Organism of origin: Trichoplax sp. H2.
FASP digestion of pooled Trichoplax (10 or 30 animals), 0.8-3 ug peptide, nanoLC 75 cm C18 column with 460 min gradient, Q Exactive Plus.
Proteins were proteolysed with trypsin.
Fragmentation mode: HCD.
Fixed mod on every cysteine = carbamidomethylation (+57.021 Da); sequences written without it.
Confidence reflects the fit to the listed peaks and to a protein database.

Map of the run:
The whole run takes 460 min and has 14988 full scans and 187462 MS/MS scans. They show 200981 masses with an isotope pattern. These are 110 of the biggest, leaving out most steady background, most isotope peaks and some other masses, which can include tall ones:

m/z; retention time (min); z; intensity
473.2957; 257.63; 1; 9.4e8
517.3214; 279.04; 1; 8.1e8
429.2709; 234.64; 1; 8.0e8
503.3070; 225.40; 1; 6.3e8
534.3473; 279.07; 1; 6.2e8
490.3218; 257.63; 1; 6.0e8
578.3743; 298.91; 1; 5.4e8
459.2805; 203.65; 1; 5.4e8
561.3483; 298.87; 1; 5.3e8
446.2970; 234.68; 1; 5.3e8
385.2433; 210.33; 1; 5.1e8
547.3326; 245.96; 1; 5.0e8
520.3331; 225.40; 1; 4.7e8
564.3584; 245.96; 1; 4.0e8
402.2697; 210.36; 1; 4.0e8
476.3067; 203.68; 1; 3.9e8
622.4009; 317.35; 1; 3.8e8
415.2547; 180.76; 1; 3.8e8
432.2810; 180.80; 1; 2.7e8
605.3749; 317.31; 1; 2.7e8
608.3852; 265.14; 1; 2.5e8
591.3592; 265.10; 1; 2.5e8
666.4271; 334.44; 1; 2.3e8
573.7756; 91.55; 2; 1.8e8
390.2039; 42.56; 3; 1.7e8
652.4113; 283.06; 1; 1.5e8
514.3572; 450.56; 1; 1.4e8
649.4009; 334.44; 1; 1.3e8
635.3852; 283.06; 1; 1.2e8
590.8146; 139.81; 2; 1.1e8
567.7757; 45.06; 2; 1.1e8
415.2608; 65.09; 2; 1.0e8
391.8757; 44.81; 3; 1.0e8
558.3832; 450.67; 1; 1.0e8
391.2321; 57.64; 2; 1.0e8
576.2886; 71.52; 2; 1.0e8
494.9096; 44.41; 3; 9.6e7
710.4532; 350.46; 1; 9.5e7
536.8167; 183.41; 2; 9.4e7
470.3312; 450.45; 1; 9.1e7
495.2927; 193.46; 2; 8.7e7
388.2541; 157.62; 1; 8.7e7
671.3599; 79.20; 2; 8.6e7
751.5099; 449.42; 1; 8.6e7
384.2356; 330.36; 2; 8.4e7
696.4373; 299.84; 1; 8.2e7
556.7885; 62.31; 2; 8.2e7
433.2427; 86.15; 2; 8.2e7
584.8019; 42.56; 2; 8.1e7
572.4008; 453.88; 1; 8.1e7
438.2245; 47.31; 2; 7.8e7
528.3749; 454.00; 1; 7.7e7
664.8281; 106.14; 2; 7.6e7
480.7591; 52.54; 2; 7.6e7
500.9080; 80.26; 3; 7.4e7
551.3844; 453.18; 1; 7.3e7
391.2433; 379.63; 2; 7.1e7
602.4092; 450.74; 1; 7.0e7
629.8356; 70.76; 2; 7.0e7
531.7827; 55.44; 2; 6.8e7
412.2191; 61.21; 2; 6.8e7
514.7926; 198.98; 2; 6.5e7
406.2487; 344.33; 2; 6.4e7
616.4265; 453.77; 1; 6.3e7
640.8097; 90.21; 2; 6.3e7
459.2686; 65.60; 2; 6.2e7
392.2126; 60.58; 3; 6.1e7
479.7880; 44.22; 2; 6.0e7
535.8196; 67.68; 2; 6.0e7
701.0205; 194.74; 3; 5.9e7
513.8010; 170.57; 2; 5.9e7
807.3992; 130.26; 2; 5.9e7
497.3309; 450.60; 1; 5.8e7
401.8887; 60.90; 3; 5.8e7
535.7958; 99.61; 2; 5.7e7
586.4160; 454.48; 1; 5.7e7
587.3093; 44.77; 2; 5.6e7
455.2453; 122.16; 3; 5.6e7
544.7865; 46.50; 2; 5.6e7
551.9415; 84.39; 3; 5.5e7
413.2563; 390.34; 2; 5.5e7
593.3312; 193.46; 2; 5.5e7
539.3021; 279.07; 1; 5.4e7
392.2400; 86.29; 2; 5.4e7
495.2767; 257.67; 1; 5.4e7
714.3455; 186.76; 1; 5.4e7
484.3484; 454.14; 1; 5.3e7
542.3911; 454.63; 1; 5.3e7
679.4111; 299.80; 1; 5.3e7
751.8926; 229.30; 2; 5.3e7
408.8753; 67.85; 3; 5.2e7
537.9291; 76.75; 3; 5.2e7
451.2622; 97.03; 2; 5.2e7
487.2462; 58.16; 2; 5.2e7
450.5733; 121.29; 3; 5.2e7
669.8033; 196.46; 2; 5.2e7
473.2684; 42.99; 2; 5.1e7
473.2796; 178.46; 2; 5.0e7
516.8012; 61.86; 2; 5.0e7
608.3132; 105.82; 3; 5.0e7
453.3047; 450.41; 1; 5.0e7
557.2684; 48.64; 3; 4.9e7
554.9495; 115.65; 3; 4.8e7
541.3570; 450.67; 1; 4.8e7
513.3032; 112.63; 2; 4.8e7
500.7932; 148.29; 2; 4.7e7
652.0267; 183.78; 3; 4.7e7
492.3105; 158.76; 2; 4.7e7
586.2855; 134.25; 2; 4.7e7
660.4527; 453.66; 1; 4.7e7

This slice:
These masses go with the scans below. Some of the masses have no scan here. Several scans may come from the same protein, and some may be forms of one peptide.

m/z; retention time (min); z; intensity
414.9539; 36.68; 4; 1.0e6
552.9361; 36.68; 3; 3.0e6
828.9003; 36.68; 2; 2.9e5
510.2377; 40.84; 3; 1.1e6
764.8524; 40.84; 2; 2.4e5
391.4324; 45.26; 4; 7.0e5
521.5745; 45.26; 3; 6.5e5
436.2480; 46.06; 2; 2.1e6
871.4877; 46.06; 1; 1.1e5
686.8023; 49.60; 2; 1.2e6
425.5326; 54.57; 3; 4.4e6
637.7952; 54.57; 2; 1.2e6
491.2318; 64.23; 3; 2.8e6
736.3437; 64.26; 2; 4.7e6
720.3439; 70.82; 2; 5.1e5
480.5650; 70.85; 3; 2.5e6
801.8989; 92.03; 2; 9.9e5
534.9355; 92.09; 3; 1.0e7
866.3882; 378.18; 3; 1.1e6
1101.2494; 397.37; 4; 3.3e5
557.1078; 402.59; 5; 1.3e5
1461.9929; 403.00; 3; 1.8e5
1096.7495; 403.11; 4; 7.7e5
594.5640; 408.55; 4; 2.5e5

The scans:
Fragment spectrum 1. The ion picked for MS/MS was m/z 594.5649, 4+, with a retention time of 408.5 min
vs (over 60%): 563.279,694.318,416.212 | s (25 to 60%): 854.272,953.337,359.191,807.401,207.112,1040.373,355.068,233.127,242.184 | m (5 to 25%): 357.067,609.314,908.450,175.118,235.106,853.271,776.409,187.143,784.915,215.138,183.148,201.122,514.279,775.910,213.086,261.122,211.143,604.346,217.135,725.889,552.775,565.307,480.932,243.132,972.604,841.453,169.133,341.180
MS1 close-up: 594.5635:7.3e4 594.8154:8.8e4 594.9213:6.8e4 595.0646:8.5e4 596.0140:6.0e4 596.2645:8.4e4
Interpretation: LKLEELHDKTPYTIMFGPDK [strong]
Labelled peaks: {"y3": 359.191, "y4": 416.212, "y5": 563.279, "y6": 694.318, "y7": 807.401, "y8": 908.450, "b2": 242.184, "b13++": 784.915, "b14++": 841.453, "y3-H2O": 341.180, "b3-H2O++": 169.133, "b13-H2O++": 775.910, "internal TI-CO": 187.143, "internal PD": 213.086, "internal TI": 215.138, "internal PY-CO": 233.127, "internal LE": 243.132, "internal PY": 261.122, "b13-H2O++ 13C": 776.409}

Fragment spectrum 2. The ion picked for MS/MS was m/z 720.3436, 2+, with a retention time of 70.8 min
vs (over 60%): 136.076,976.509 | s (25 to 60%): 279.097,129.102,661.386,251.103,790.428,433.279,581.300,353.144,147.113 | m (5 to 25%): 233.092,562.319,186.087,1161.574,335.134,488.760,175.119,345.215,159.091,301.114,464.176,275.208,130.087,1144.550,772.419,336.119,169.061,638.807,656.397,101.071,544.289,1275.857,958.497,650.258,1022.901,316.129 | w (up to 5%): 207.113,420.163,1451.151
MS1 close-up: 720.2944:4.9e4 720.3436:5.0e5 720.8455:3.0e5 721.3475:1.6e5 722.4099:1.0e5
Interpretation: YDGQWEVEGTKK [very strong]
Labelled peaks: {"y1": 147.113, "y2": 275.208, "y4": 433.279, "y5": 562.319, "y6": 661.386, "y7": 790.428, "y8": 976.509, "y8++": 488.760, "y10": 1161.574, "y10++": 581.300, "y11++": 638.807, "b2": 279.097, "b3": 336.119, "b4": 464.176, "b5": 650.258, "y1-H2O": 129.102, "y1-NH3": 130.087, "y7-H2O": 772.419, "y8-H2O": 958.497, "y10-NH3": 1144.550, "a2": 251.103, "internal GQ": 186.087, "internal DGQ": 301.114, "internal WE": 316.129, "immonium Q": 101.071, "immonium Y": 136.076, "immonium W": 159.091}

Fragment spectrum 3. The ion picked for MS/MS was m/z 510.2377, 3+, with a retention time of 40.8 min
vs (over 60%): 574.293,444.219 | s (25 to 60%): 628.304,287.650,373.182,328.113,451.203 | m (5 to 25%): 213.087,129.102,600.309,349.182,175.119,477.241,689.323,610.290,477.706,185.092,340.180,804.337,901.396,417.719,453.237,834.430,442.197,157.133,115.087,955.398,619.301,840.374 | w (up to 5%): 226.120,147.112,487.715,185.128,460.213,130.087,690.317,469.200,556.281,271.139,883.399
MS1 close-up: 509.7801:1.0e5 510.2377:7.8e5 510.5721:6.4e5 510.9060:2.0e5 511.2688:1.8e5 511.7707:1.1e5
Interpretation: RTDAPSPDDPQSSR [very strong]
Labelled peaks: {"y1": 175.119, "y3": 349.182, "y4": 477.241, "y5": 574.293, "y5++": 287.650, "y6": 689.323, "y8": 901.396, "y8++": 451.203, "b3": 373.182, "b4": 444.219, "b5++": 271.139, "b6": 628.304, "y4-NH3": 460.213, "y5-H2O": 556.281, "y8-H2O++": 442.197, "b6-H2O": 610.290, "b9-H2O++": 469.200, "a6": 600.309, "internal PS": 185.092, "internal PD": 213.087, "internal PQ": 226.120, "internal PDD": 328.113}

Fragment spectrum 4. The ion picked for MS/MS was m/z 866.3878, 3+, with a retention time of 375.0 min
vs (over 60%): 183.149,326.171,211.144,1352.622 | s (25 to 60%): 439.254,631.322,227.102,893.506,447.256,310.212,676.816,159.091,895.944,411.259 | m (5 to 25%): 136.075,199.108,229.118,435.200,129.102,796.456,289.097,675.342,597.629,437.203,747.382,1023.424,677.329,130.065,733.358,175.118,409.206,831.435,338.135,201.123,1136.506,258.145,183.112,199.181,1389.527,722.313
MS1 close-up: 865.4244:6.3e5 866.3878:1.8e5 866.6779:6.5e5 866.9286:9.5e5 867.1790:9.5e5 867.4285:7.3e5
Interpretation: KPDDWDAEMDGEWEPPLIDNPK [weak]
Labelled peaks: {"y7": 796.456, "y8": 893.506, "y8++": 447.256, "b12": 1389.527, "y1-H2O": 129.102, "immonium W": 159.091}

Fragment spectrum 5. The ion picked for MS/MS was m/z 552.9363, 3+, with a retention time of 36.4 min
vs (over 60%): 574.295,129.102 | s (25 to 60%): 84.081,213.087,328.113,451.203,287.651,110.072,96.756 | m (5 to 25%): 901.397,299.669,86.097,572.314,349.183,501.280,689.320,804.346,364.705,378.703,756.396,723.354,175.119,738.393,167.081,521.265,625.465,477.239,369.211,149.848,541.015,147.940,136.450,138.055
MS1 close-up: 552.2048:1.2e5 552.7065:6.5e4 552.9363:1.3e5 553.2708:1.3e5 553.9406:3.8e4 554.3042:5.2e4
Relative to scan 3, this peptide measures about 128.10 Da heavier. Shared peaks include scan 3's y1, y3, y4, y5, y5++, y6, y8 and y8++. Shifted by that mass: scan 3's b3 to 501.280 (b4 here), b4 to 572.314 (b5 here), b6 to 756.396 (b7 here).
Interpretation: KRTDAPSPDDPQSSR [very strong]
Labelled peaks: {"y1": 175.119, "y3": 349.183, "y4": 477.239, "y5": 574.295, "y5++": 287.651, "y6": 689.320, "y7": 804.346, "y8": 901.397, "y8++": 451.203, "b4": 501.280, "b5": 572.314, "b7": 756.396, "b7++": 378.703, "b7-H2O": 738.393, "internal PD": 213.087, "internal PDD": 328.113, "immonium K-NH3": 84.081}

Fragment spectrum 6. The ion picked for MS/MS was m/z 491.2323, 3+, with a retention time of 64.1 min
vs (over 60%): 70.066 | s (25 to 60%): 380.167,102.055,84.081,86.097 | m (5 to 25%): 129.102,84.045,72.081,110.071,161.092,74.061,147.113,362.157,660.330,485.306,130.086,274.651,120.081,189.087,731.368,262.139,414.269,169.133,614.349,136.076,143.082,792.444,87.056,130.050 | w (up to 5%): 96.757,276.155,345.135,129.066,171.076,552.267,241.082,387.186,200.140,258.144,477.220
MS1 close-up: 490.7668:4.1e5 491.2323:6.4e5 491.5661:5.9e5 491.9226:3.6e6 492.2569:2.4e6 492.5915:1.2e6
Interpretation: HQNPVTNEFEEK [strong]
Labelled peaks: {"y1": 147.113, "y1++": 74.061, "y2": 276.155, "y4": 552.267, "b3": 380.167, "b4": 477.220, "y1-H2O": 129.102, "y1-NH3": 130.086, "y2-H2O": 258.144, "y3-H2O": 387.186, "b3-H2O": 362.157, "immonium P": 70.066, "immonium V": 72.081, "immonium E-H2O": 84.045, "immonium K-NH3": 84.081, "immonium N": 87.056, "immonium E": 102.055, "immonium H": 110.071, "immonium F": 120.081}

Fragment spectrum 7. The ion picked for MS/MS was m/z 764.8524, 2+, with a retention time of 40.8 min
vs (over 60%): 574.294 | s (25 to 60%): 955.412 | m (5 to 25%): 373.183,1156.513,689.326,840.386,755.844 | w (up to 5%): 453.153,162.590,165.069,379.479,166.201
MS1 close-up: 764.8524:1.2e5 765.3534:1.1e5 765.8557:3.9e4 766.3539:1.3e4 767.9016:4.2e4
The same neutral mass as scan 3, at another charge and at about the same time. The peaks in common include that scan's b3, y5 and y6.
Interpretation: RTDAPSPDDPQSSR [weak]
Labelled peaks: {"y5": 574.294, "y6": 689.326, "y11": 1156.513, "b3": 373.183, "b8": 840.386, "b9": 955.412, "p-H2O++": 755.844}

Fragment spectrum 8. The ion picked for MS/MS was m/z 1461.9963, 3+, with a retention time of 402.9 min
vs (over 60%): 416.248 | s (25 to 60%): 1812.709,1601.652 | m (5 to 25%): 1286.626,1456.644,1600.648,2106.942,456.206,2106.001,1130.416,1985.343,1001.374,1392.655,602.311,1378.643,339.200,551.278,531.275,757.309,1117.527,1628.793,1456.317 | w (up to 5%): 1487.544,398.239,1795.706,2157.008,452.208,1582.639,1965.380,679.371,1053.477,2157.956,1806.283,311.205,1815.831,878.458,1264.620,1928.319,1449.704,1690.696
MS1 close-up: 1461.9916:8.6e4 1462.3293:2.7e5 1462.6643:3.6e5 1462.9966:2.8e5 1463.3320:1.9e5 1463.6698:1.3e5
Interpretation: KPDDWDEDEPMEIPDPAAVKPESWLDDEQQYIADPTAK [strong]
Labelled peaks: {"y4": 416.248, "y5": 531.275, "y6": 602.311, "y8": 878.458, "y12": 1378.643, "y18++": 1053.477, "y19++": 1117.527, "y23++": 1286.626, "y25++": 1392.655, "b4": 456.206, "b6": 757.309, "b8": 1001.374, "b9": 1130.416, "b12": 1487.544, "b13": 1600.648, "b15": 1812.709, "y4-H2O": 398.239, "b13-H2O": 1582.639, "b15-NH3": 1795.706, "p-NH3+++": 1456.317, "internal PAAV": 339.200, "internal PDPAA": 452.208, "internal PDPAAV": 551.278, "p-NH3+++ 13C": 1456.644, "b13 13C": 1601.652}

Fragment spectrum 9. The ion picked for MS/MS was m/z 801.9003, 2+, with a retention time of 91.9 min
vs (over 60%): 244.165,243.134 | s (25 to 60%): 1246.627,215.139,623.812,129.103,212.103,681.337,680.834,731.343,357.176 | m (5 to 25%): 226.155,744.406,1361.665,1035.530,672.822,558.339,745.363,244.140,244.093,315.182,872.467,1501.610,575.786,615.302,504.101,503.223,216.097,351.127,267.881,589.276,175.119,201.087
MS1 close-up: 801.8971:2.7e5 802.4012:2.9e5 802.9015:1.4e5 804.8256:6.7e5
Interpretation: IENPNYQGEWKPK [very strong]
Labelled peaks: {"y2": 244.165, "y4": 558.339, "y6": 744.406, "y7": 872.467, "y8": 1035.530, "y10": 1246.627, "y10++": 623.812, "y11++": 680.834, "y12++": 745.363, "b2": 243.134, "b3": 357.176, "b6": 731.343, "y1-H2O": 129.103, "y2-H2O": 226.155, "y10-NH3++": 615.302, "a2": 215.139, "internal NP": 212.103, "internal EN-CO": 216.097, "internal EN": 244.093, "internal WK": 315.182, "internal PNYQ": 503.223, "y11++ 13C": 681.337}

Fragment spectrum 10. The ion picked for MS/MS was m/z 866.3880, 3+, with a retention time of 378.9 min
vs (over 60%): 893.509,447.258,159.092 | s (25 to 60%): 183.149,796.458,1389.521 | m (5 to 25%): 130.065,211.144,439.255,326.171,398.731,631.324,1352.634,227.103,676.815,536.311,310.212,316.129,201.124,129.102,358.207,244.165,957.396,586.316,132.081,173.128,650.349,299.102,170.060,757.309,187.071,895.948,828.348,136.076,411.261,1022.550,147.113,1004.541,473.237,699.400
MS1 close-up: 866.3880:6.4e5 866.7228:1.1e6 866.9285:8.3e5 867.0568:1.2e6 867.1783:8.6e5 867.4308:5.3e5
Interpretation: KPDDWDAEMDGEWEPPLIDNPK [very strong]
Labelled peaks: {"y1": 147.113, "y2": 244.165, "y3": 358.207, "y4": 473.237, "y5": 586.316, "y6": 699.400, "y7": 796.458, "y7++": 398.731, "y8": 893.509, "y8++": 447.258, "y9": 1022.550, "b6": 757.309, "b7": 828.348, "b8": 957.396, "b12": 1389.521, "y1-H2O": 129.102, "y9-H2O": 1004.541, "internal PL-CO": 183.149, "internal DA": 187.071, "internal PL": 211.144, "internal EP": 227.103, "internal EW": 316.129, "internal PLID": 439.255, "internal PPLID": 536.311, "internal PPLIDN": 650.349, "immonium W": 159.092}

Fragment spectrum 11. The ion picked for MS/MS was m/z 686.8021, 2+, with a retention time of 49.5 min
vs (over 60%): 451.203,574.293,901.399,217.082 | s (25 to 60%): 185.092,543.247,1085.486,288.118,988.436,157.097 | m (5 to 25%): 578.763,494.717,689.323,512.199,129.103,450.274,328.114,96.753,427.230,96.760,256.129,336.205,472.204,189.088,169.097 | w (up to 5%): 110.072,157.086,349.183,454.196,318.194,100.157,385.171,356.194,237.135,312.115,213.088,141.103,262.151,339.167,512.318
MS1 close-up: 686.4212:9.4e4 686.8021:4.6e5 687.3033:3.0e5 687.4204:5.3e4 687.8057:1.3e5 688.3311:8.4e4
Against scan 3, the neutral mass is about 156.10 Da lighter. Shared peaks include that scan's y3, y5, y6, y8 and y8++. Shifted by that mass: scan 3's b3 to 217.082 (b2 here), b4 to 288.118 (b3 here), b6 to 472.204 (b5 here).
Interpretation: TDAPSPDDPQSSR [very strong]
Labelled peaks: {"y2": 262.151, "y3": 349.183, "y5": 574.293, "y6": 689.323, "y8": 901.399, "y8++": 451.203, "y9": 988.436, "y9++": 494.717, "y10": 1085.486, "y10++": 543.247, "y11++": 578.763, "b2": 217.082, "b3": 288.118, "b4": 385.171, "b5": 472.204, "b5-H2O": 454.196, "a2": 189.088, "internal AP-CO": 141.103, "internal PS-CO": 157.097, "internal AP": 169.097, "internal PS": 185.092, "internal PD": 213.088, "internal APS": 256.129, "internal PDD": 328.114, "internal PSPDD": 512.199}

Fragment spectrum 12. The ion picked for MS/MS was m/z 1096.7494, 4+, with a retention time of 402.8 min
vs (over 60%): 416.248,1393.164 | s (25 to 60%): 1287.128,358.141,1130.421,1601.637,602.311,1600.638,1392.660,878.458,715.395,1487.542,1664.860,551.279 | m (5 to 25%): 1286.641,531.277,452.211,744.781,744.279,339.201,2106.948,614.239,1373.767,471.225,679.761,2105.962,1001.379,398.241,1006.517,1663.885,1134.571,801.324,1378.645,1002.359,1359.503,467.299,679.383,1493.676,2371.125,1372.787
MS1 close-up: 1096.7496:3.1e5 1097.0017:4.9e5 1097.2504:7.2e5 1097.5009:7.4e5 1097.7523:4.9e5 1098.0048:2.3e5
The same neutral mass as scan 8, in a different charge state and at about the same time. Recurring here: that scan's b12, b13, y4, y5, y6, y8, y12 and y25++.
Interpretation: KPDDWDEDEPMEIPDPAAVKPESWLDDEQQYIADPTAK [strong]
Labelled peaks: {"y4": 416.248, "y5": 531.277, "y6": 602.311, "y7": 715.395, "y8": 878.458, "y9": 1006.517, "y10": 1134.571, "y12": 1378.645, "y13": 1493.676, "y18": 2105.962, "y25++": 1392.660, "b8": 1001.379, "b9": 1130.421, "b10++": 614.239, "b11++": 679.761, "b12": 1487.542, "b12++": 744.279, "b13": 1600.638, "y4-H2O": 398.241, "internal PAAV": 339.201, "internal EPM": 358.141, "internal PDPAA": 452.211, "internal PMEI": 471.225, "internal PDPAAV": 551.279, "b12++ 13C": 744.781, "y25++ 13C": 1393.164, "b13 13C": 1601.637, "y18 13C": 2106.948}

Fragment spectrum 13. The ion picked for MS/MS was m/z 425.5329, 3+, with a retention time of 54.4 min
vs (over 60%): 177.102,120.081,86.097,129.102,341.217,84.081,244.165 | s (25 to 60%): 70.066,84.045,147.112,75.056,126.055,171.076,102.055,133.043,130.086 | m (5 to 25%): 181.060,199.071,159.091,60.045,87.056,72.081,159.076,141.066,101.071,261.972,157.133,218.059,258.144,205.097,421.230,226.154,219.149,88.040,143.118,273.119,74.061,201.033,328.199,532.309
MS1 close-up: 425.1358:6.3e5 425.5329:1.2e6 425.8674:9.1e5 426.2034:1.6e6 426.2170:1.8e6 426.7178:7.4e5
Interpretation: ESGCGEWKPPK [very strong]
Labelled peaks: {"y1": 147.112, "y1++": 74.061, "y2": 244.165, "y3": 341.217, "y5++": 328.199, "y7++": 421.230, "y1-H2O": 129.102, "y1-NH3": 130.086, "y2-H2O": 226.154, "b2-H2O": 199.071, "a1": 102.055, "immonium S": 60.045, "immonium P": 70.066, "immonium E-H2O": 84.045, "immonium K-NH3": 84.081, "immonium C(cam)": 133.043, "immonium W": 159.091}

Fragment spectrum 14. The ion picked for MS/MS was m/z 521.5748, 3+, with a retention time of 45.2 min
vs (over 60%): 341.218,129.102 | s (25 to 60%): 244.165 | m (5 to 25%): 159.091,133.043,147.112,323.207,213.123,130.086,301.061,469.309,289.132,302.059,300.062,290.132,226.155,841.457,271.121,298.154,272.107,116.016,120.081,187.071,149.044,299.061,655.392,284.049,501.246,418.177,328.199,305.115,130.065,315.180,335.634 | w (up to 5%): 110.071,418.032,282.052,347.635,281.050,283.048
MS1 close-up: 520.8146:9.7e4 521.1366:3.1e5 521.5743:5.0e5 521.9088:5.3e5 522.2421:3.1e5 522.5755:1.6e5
Compared with scan 13, this peptide measures about 288.13 Da heavier. The peaks in common include scan 13's y1, y2, y3 and y5++.
Interpretation: CKESGCGEWKPPK [very strong]
Labelled peaks: {"y1": 147.112, "y2": 244.165, "y3": 341.218, "y4": 469.309, "y5": 655.392, "y5++": 328.199, "y7": 841.457, "y8++": 501.246, "b2": 289.132, "b3": 418.177, "y1-H2O": 129.102, "y1-NH3": 130.086, "y2-H2O": 226.155, "y3-H2O": 323.207, "b2-H2O": 271.121, "b2-NH3": 272.107, "a1": 133.043, "internal GE": 187.071, "internal WK": 315.180, "immonium W": 159.091}

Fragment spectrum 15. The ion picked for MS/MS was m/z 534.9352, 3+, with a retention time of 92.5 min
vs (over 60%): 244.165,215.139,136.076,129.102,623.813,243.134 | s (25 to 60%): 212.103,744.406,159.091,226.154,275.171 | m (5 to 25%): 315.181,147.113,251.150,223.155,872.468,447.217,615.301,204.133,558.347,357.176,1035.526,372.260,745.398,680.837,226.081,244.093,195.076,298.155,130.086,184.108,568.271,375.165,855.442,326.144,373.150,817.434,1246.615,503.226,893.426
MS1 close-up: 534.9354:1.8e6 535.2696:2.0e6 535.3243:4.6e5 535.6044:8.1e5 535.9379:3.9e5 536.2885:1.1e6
Same neutral mass as scan 9, at another charge. Shared peaks include scan 9's b3, y2, y6, y7, y8, y10, y10++ and y11++.
Interpretation: IENPNYQGEWKPK [very strong]
Labelled peaks: {"y1": 147.113, "y2": 244.165, "y3": 372.260, "y6": 744.406, "y7": 872.468, "y8": 1035.526, "y10": 1246.615, "y10++": 623.813, "y11++": 680.837, "b2": 243.134, "b3": 357.176, "b5": 568.271, "y1-H2O": 129.102, "y1-NH3": 130.086, "y2-H2O": 226.154, "y7-NH3": 855.442, "y10-NH3++": 615.301, "a2": 215.139, "internal NP-CO": 184.108, "internal NP": 212.103, "internal EN-H2O": 226.081, "internal EN": 244.093, "internal WK": 315.181, "internal NPN": 326.144, "internal GEW": 373.150, "internal PNY": 375.165, "internal PNYQ": 503.226, "immonium Y": 136.076, "immonium W": 159.091}

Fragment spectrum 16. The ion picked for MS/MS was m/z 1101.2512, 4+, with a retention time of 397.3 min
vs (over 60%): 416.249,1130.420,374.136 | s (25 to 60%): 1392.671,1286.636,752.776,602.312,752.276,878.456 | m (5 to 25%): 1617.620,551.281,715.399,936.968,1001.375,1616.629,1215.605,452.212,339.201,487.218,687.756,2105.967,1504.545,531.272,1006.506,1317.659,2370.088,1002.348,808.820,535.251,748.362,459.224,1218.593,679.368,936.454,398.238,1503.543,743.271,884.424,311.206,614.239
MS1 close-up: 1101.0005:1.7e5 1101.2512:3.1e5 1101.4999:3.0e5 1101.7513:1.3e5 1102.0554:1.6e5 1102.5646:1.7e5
Interpretation: KPDDWDEDEPM[Oxidation]EIPDPAAVKPESWLDDEQQYIADPTAK with an M+2 precursor [strong]
Labelled peaks: {"y4": 416.249, "y5": 531.272, "y6": 602.312, "y7": 715.399, "y8": 878.456, "y9": 1006.506, "y18": 2105.967, "y23++": 1286.636, "y25++": 1392.671, "b8": 1001.375, "b9": 1130.420, "b10++": 614.239, "b11++": 687.756, "b12": 1503.543, "b12++": 752.276, "b13": 1616.629, "b13++": 808.820, "y4-H2O": 398.238, "b12-H2O++": 743.271, "internal PAAV": 339.201, "internal EPM[Oxidation]": 374.136, "internal PDPAA": 452.212, "internal PM[Oxidation]EI": 487.218, "internal PDPAAV": 551.281, "b12++ 13C": 752.776, "b12 13C": 1504.545, "b13 13C": 1617.620}

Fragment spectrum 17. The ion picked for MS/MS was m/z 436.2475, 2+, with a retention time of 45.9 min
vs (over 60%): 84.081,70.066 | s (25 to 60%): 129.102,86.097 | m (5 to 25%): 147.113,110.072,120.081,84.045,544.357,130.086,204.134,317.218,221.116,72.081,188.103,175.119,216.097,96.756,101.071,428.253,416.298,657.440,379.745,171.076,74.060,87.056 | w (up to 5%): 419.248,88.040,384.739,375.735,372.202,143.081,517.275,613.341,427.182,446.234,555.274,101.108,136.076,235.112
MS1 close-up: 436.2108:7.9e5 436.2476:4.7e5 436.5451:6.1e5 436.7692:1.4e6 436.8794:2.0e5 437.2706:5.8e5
Interpretation: KPDVDIGK [strong]
Labelled peaks: {"y1": 147.113, "y2": 204.134, "y3": 317.218, "y7++": 372.202, "b5": 555.274, "y1-H2O": 129.102, "y1-NH3": 130.086, "a1": 101.108, "internal PDVD": 427.182, "immonium P": 70.066, "immonium V": 72.081, "immonium K-NH3": 84.081, "immonium L/I": 86.097, "immonium D": 88.040}

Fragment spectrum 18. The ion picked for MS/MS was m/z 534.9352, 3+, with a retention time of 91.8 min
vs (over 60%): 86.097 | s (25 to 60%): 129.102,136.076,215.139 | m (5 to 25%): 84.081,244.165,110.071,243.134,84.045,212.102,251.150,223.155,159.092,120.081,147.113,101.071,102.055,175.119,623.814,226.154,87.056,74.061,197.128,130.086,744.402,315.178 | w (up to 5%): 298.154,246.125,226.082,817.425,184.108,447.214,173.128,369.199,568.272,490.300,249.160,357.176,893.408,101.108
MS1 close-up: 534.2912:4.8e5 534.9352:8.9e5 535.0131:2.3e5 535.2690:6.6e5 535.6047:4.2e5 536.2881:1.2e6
The same precursor as scan 15. Recurring here: that scan's b2, b3, b5, y1, y2, y6 and y10++.
Interpretation: IENPNYQGEWKPK [very strong]
Labelled peaks: {"y1": 147.113, "y1++": 74.061, "y2": 244.165, "y6": 744.402, "y10++": 623.814, "b2": 243.134, "b3": 357.176, "b5": 568.272, "y1-H2O": 129.102, "y1-NH3": 130.086, "y2-H2O": 226.154, "a2": 215.139, "internal NP-CO": 184.108, "internal NP": 212.102, "immonium E-H2O": 84.045, "immonium K-NH3": 84.081, "immonium L/I": 86.097, "immonium N": 87.056, "immonium Q": 101.071, "immonium K": 101.108, "immonium E": 102.055, "immonium Y": 136.076, "immonium W": 159.092}

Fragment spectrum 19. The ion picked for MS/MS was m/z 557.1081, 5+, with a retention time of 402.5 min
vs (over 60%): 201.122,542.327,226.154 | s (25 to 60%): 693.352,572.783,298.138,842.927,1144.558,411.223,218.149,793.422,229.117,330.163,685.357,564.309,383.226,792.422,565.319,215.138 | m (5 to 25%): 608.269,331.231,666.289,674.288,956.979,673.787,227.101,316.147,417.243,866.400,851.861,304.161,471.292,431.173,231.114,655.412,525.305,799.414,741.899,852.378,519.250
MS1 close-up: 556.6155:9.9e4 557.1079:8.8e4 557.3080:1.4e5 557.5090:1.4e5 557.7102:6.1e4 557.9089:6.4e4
Interpretation: no confident match

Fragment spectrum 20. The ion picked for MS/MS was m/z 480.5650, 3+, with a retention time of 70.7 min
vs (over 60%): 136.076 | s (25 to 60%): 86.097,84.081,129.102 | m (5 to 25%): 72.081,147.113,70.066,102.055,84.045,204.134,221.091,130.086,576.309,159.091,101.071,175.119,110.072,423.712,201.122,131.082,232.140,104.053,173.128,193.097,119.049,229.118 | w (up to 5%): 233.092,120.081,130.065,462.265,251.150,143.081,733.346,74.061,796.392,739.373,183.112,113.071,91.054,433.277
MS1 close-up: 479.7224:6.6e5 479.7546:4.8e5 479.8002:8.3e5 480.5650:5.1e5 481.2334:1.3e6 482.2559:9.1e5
Interpretation: YDGQWEVEGTKK [weak]
Labelled peaks: {"y1": 147.113, "y1++": 74.061, "y4": 433.277, "y1-H2O": 129.102, "y1-NH3": 130.086, "immonium V": 72.081, "immonium E-H2O": 84.045, "immonium K-NH3": 84.081, "immonium Q": 101.071, "immonium E": 102.055, "immonium Y": 136.076, "immonium W": 159.091}

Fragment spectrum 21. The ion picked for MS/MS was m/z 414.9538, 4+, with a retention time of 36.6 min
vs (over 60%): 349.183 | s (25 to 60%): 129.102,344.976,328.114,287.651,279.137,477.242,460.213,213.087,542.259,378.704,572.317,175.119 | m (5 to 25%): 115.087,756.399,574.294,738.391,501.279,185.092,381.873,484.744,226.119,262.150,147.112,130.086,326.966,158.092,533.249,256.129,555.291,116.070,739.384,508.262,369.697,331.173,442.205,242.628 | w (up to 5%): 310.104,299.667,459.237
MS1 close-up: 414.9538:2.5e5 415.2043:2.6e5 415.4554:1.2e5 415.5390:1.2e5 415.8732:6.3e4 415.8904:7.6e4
The same neutral mass as scan 5, in a different charge state and at about the same time. Shared peaks include scan 5's b5, b7, b7++, y1, y3, y4, y5 and y5++.
Interpretation: KRTDAPSPDDPQSSR [very strong]
Labelled peaks: {"y1": 175.119, "y2": 262.150, "y3": 349.183, "y4": 477.242, "y5": 574.294, "y5++": 287.651, "b4": 501.279, "b5": 572.317, "b7": 756.399, "b7++": 378.704, "b9++": 484.744, "b10++": 542.259, "y1-NH3": 158.092, "y3-H2O": 331.173, "y4-H2O": 459.237, "y4-NH3": 460.213, "y5-NH3++": 279.137, "y8-H2O++": 442.205, "b4-NH3++": 242.628, "b5-NH3": 555.291, "b7-H2O": 738.391, "b7-H2O++": 369.697, "b10-H2O++": 533.249, "internal PS": 185.092, "internal PD": 213.087, "internal PQ": 226.119, "internal APS": 256.129, "internal PDD": 328.114}

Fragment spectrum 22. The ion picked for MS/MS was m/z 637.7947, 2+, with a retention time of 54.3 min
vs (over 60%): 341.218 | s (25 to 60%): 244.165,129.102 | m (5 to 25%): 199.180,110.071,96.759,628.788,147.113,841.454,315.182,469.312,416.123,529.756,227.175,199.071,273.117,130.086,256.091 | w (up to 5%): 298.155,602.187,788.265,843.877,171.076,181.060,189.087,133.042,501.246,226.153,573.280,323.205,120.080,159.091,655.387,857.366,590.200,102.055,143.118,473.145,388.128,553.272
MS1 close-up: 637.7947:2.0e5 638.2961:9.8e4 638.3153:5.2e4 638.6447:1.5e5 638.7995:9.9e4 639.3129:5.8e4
The same neutral mass as scan 13, in a different charge state and at about the same time. Shared peaks include scan 13's y1, y2 and y3.
Interpretation: ESGCGEWKPPK [very strong]
Labelled peaks: {"y1": 147.113, "y2": 244.165, "y3": 341.218, "y4": 469.312, "y5": 655.387, "y7": 841.454, "y8++": 501.246, "y9++": 529.756, "y1-H2O": 129.102, "y1-NH3": 130.086, "y2-H2O": 226.153, "y3-H2O": 323.205, "b2-H2O": 199.071, "b3-H2O": 256.091, "b4-H2O": 416.123, "b5-H2O": 473.145, "b6-H2O": 602.187, "b7-H2O": 788.265, "a1": 102.055, "a2": 189.087, "p-H2O++": 628.788, "internal WK": 315.182, "immonium C(cam)": 133.042, "immonium W": 159.091}

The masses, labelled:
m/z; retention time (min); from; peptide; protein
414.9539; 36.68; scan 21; KRTDAPSPDDPQSSR; Calnexin (B3RYH9)
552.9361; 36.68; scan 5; KRTDAPSPDDPQSSR; Calnexin (B3RYH9)
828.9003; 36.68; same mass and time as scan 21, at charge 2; KRTDAPSPDDPQSSR; Calnexin (B3RYH9)
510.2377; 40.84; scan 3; RTDAPSPDDPQSSR; Calnexin (B3RYH9)
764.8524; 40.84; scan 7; RTDAPSPDDPQSSR (uncertain); Calnexin (B3RYH9), if the peptide is right
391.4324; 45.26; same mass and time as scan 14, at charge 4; CKESGCGEWKPPK; Calnexin (B3RYH9)
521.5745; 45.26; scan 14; CKESGCGEWKPPK; Calnexin (B3RYH9)
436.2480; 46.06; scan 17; KPDVDIGK; Calnexin (B3RYH9)
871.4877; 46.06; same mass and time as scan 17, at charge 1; KPDVDIGK; Calnexin (B3RYH9)
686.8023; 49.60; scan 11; TDAPSPDDPQSSR; Calnexin (B3RYH9)
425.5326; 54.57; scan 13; ESGCGEWKPPK; Calnexin (B3RYH9)
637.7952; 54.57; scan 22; ESGCGEWKPPK; Calnexin (B3RYH9)
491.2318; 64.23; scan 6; HQNPVTNEFEEK; Calnexin (B3RYH9)
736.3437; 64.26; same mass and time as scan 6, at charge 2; HQNPVTNEFEEK; Calnexin (B3RYH9)
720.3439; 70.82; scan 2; YDGQWEVEGTKK; Calnexin (B3RYH9)
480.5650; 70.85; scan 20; YDGQWEVEGTKK (uncertain); Calnexin (B3RYH9), if the peptide is right
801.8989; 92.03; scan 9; IENPNYQGEWKPK; Calnexin (B3RYH9)
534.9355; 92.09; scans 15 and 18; IENPNYQGEWKPK; Calnexin (B3RYH9)
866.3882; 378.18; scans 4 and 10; KPDDWDAEMDGEWEPPLIDNPK; Calnexin (B3RYH9)
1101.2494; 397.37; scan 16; KPDDWDEDEPM[Oxidation]EIPDPAAVKPESWLDDEQQYIADPTAK with an M+2 precursor; Calnexin (B3RYH9)
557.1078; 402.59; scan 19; not assigned; -
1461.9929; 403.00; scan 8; KPDDWDEDEPMEIPDPAAVKPESWLDDEQQYIADPTAK; Calnexin (B3RYH9)
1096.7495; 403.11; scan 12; KPDDWDEDEPMEIPDPAAVKPESWLDDEQQYIADPTAK; Calnexin (B3RYH9)
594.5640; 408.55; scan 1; LKLEELHDKTPYTIMFGPDK; Calnexin (B3RYH9)

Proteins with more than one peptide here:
- Scans 1, 2, 3, 5, 6, 8, 9, 10, 11, 12, 13, 14, 15, 16, 17, 18, 21 and 22: 12 peptides of Calnexin (TRIADDRAFT_50321, B3RYH9, Trichoplax adhaerens). These scans cover residues 24-35, 98-117, 130-141, 145-152, 223-295, 310-322 and 419-433 of its 453 residues. Scans 4, 7 and 20 may belong here too.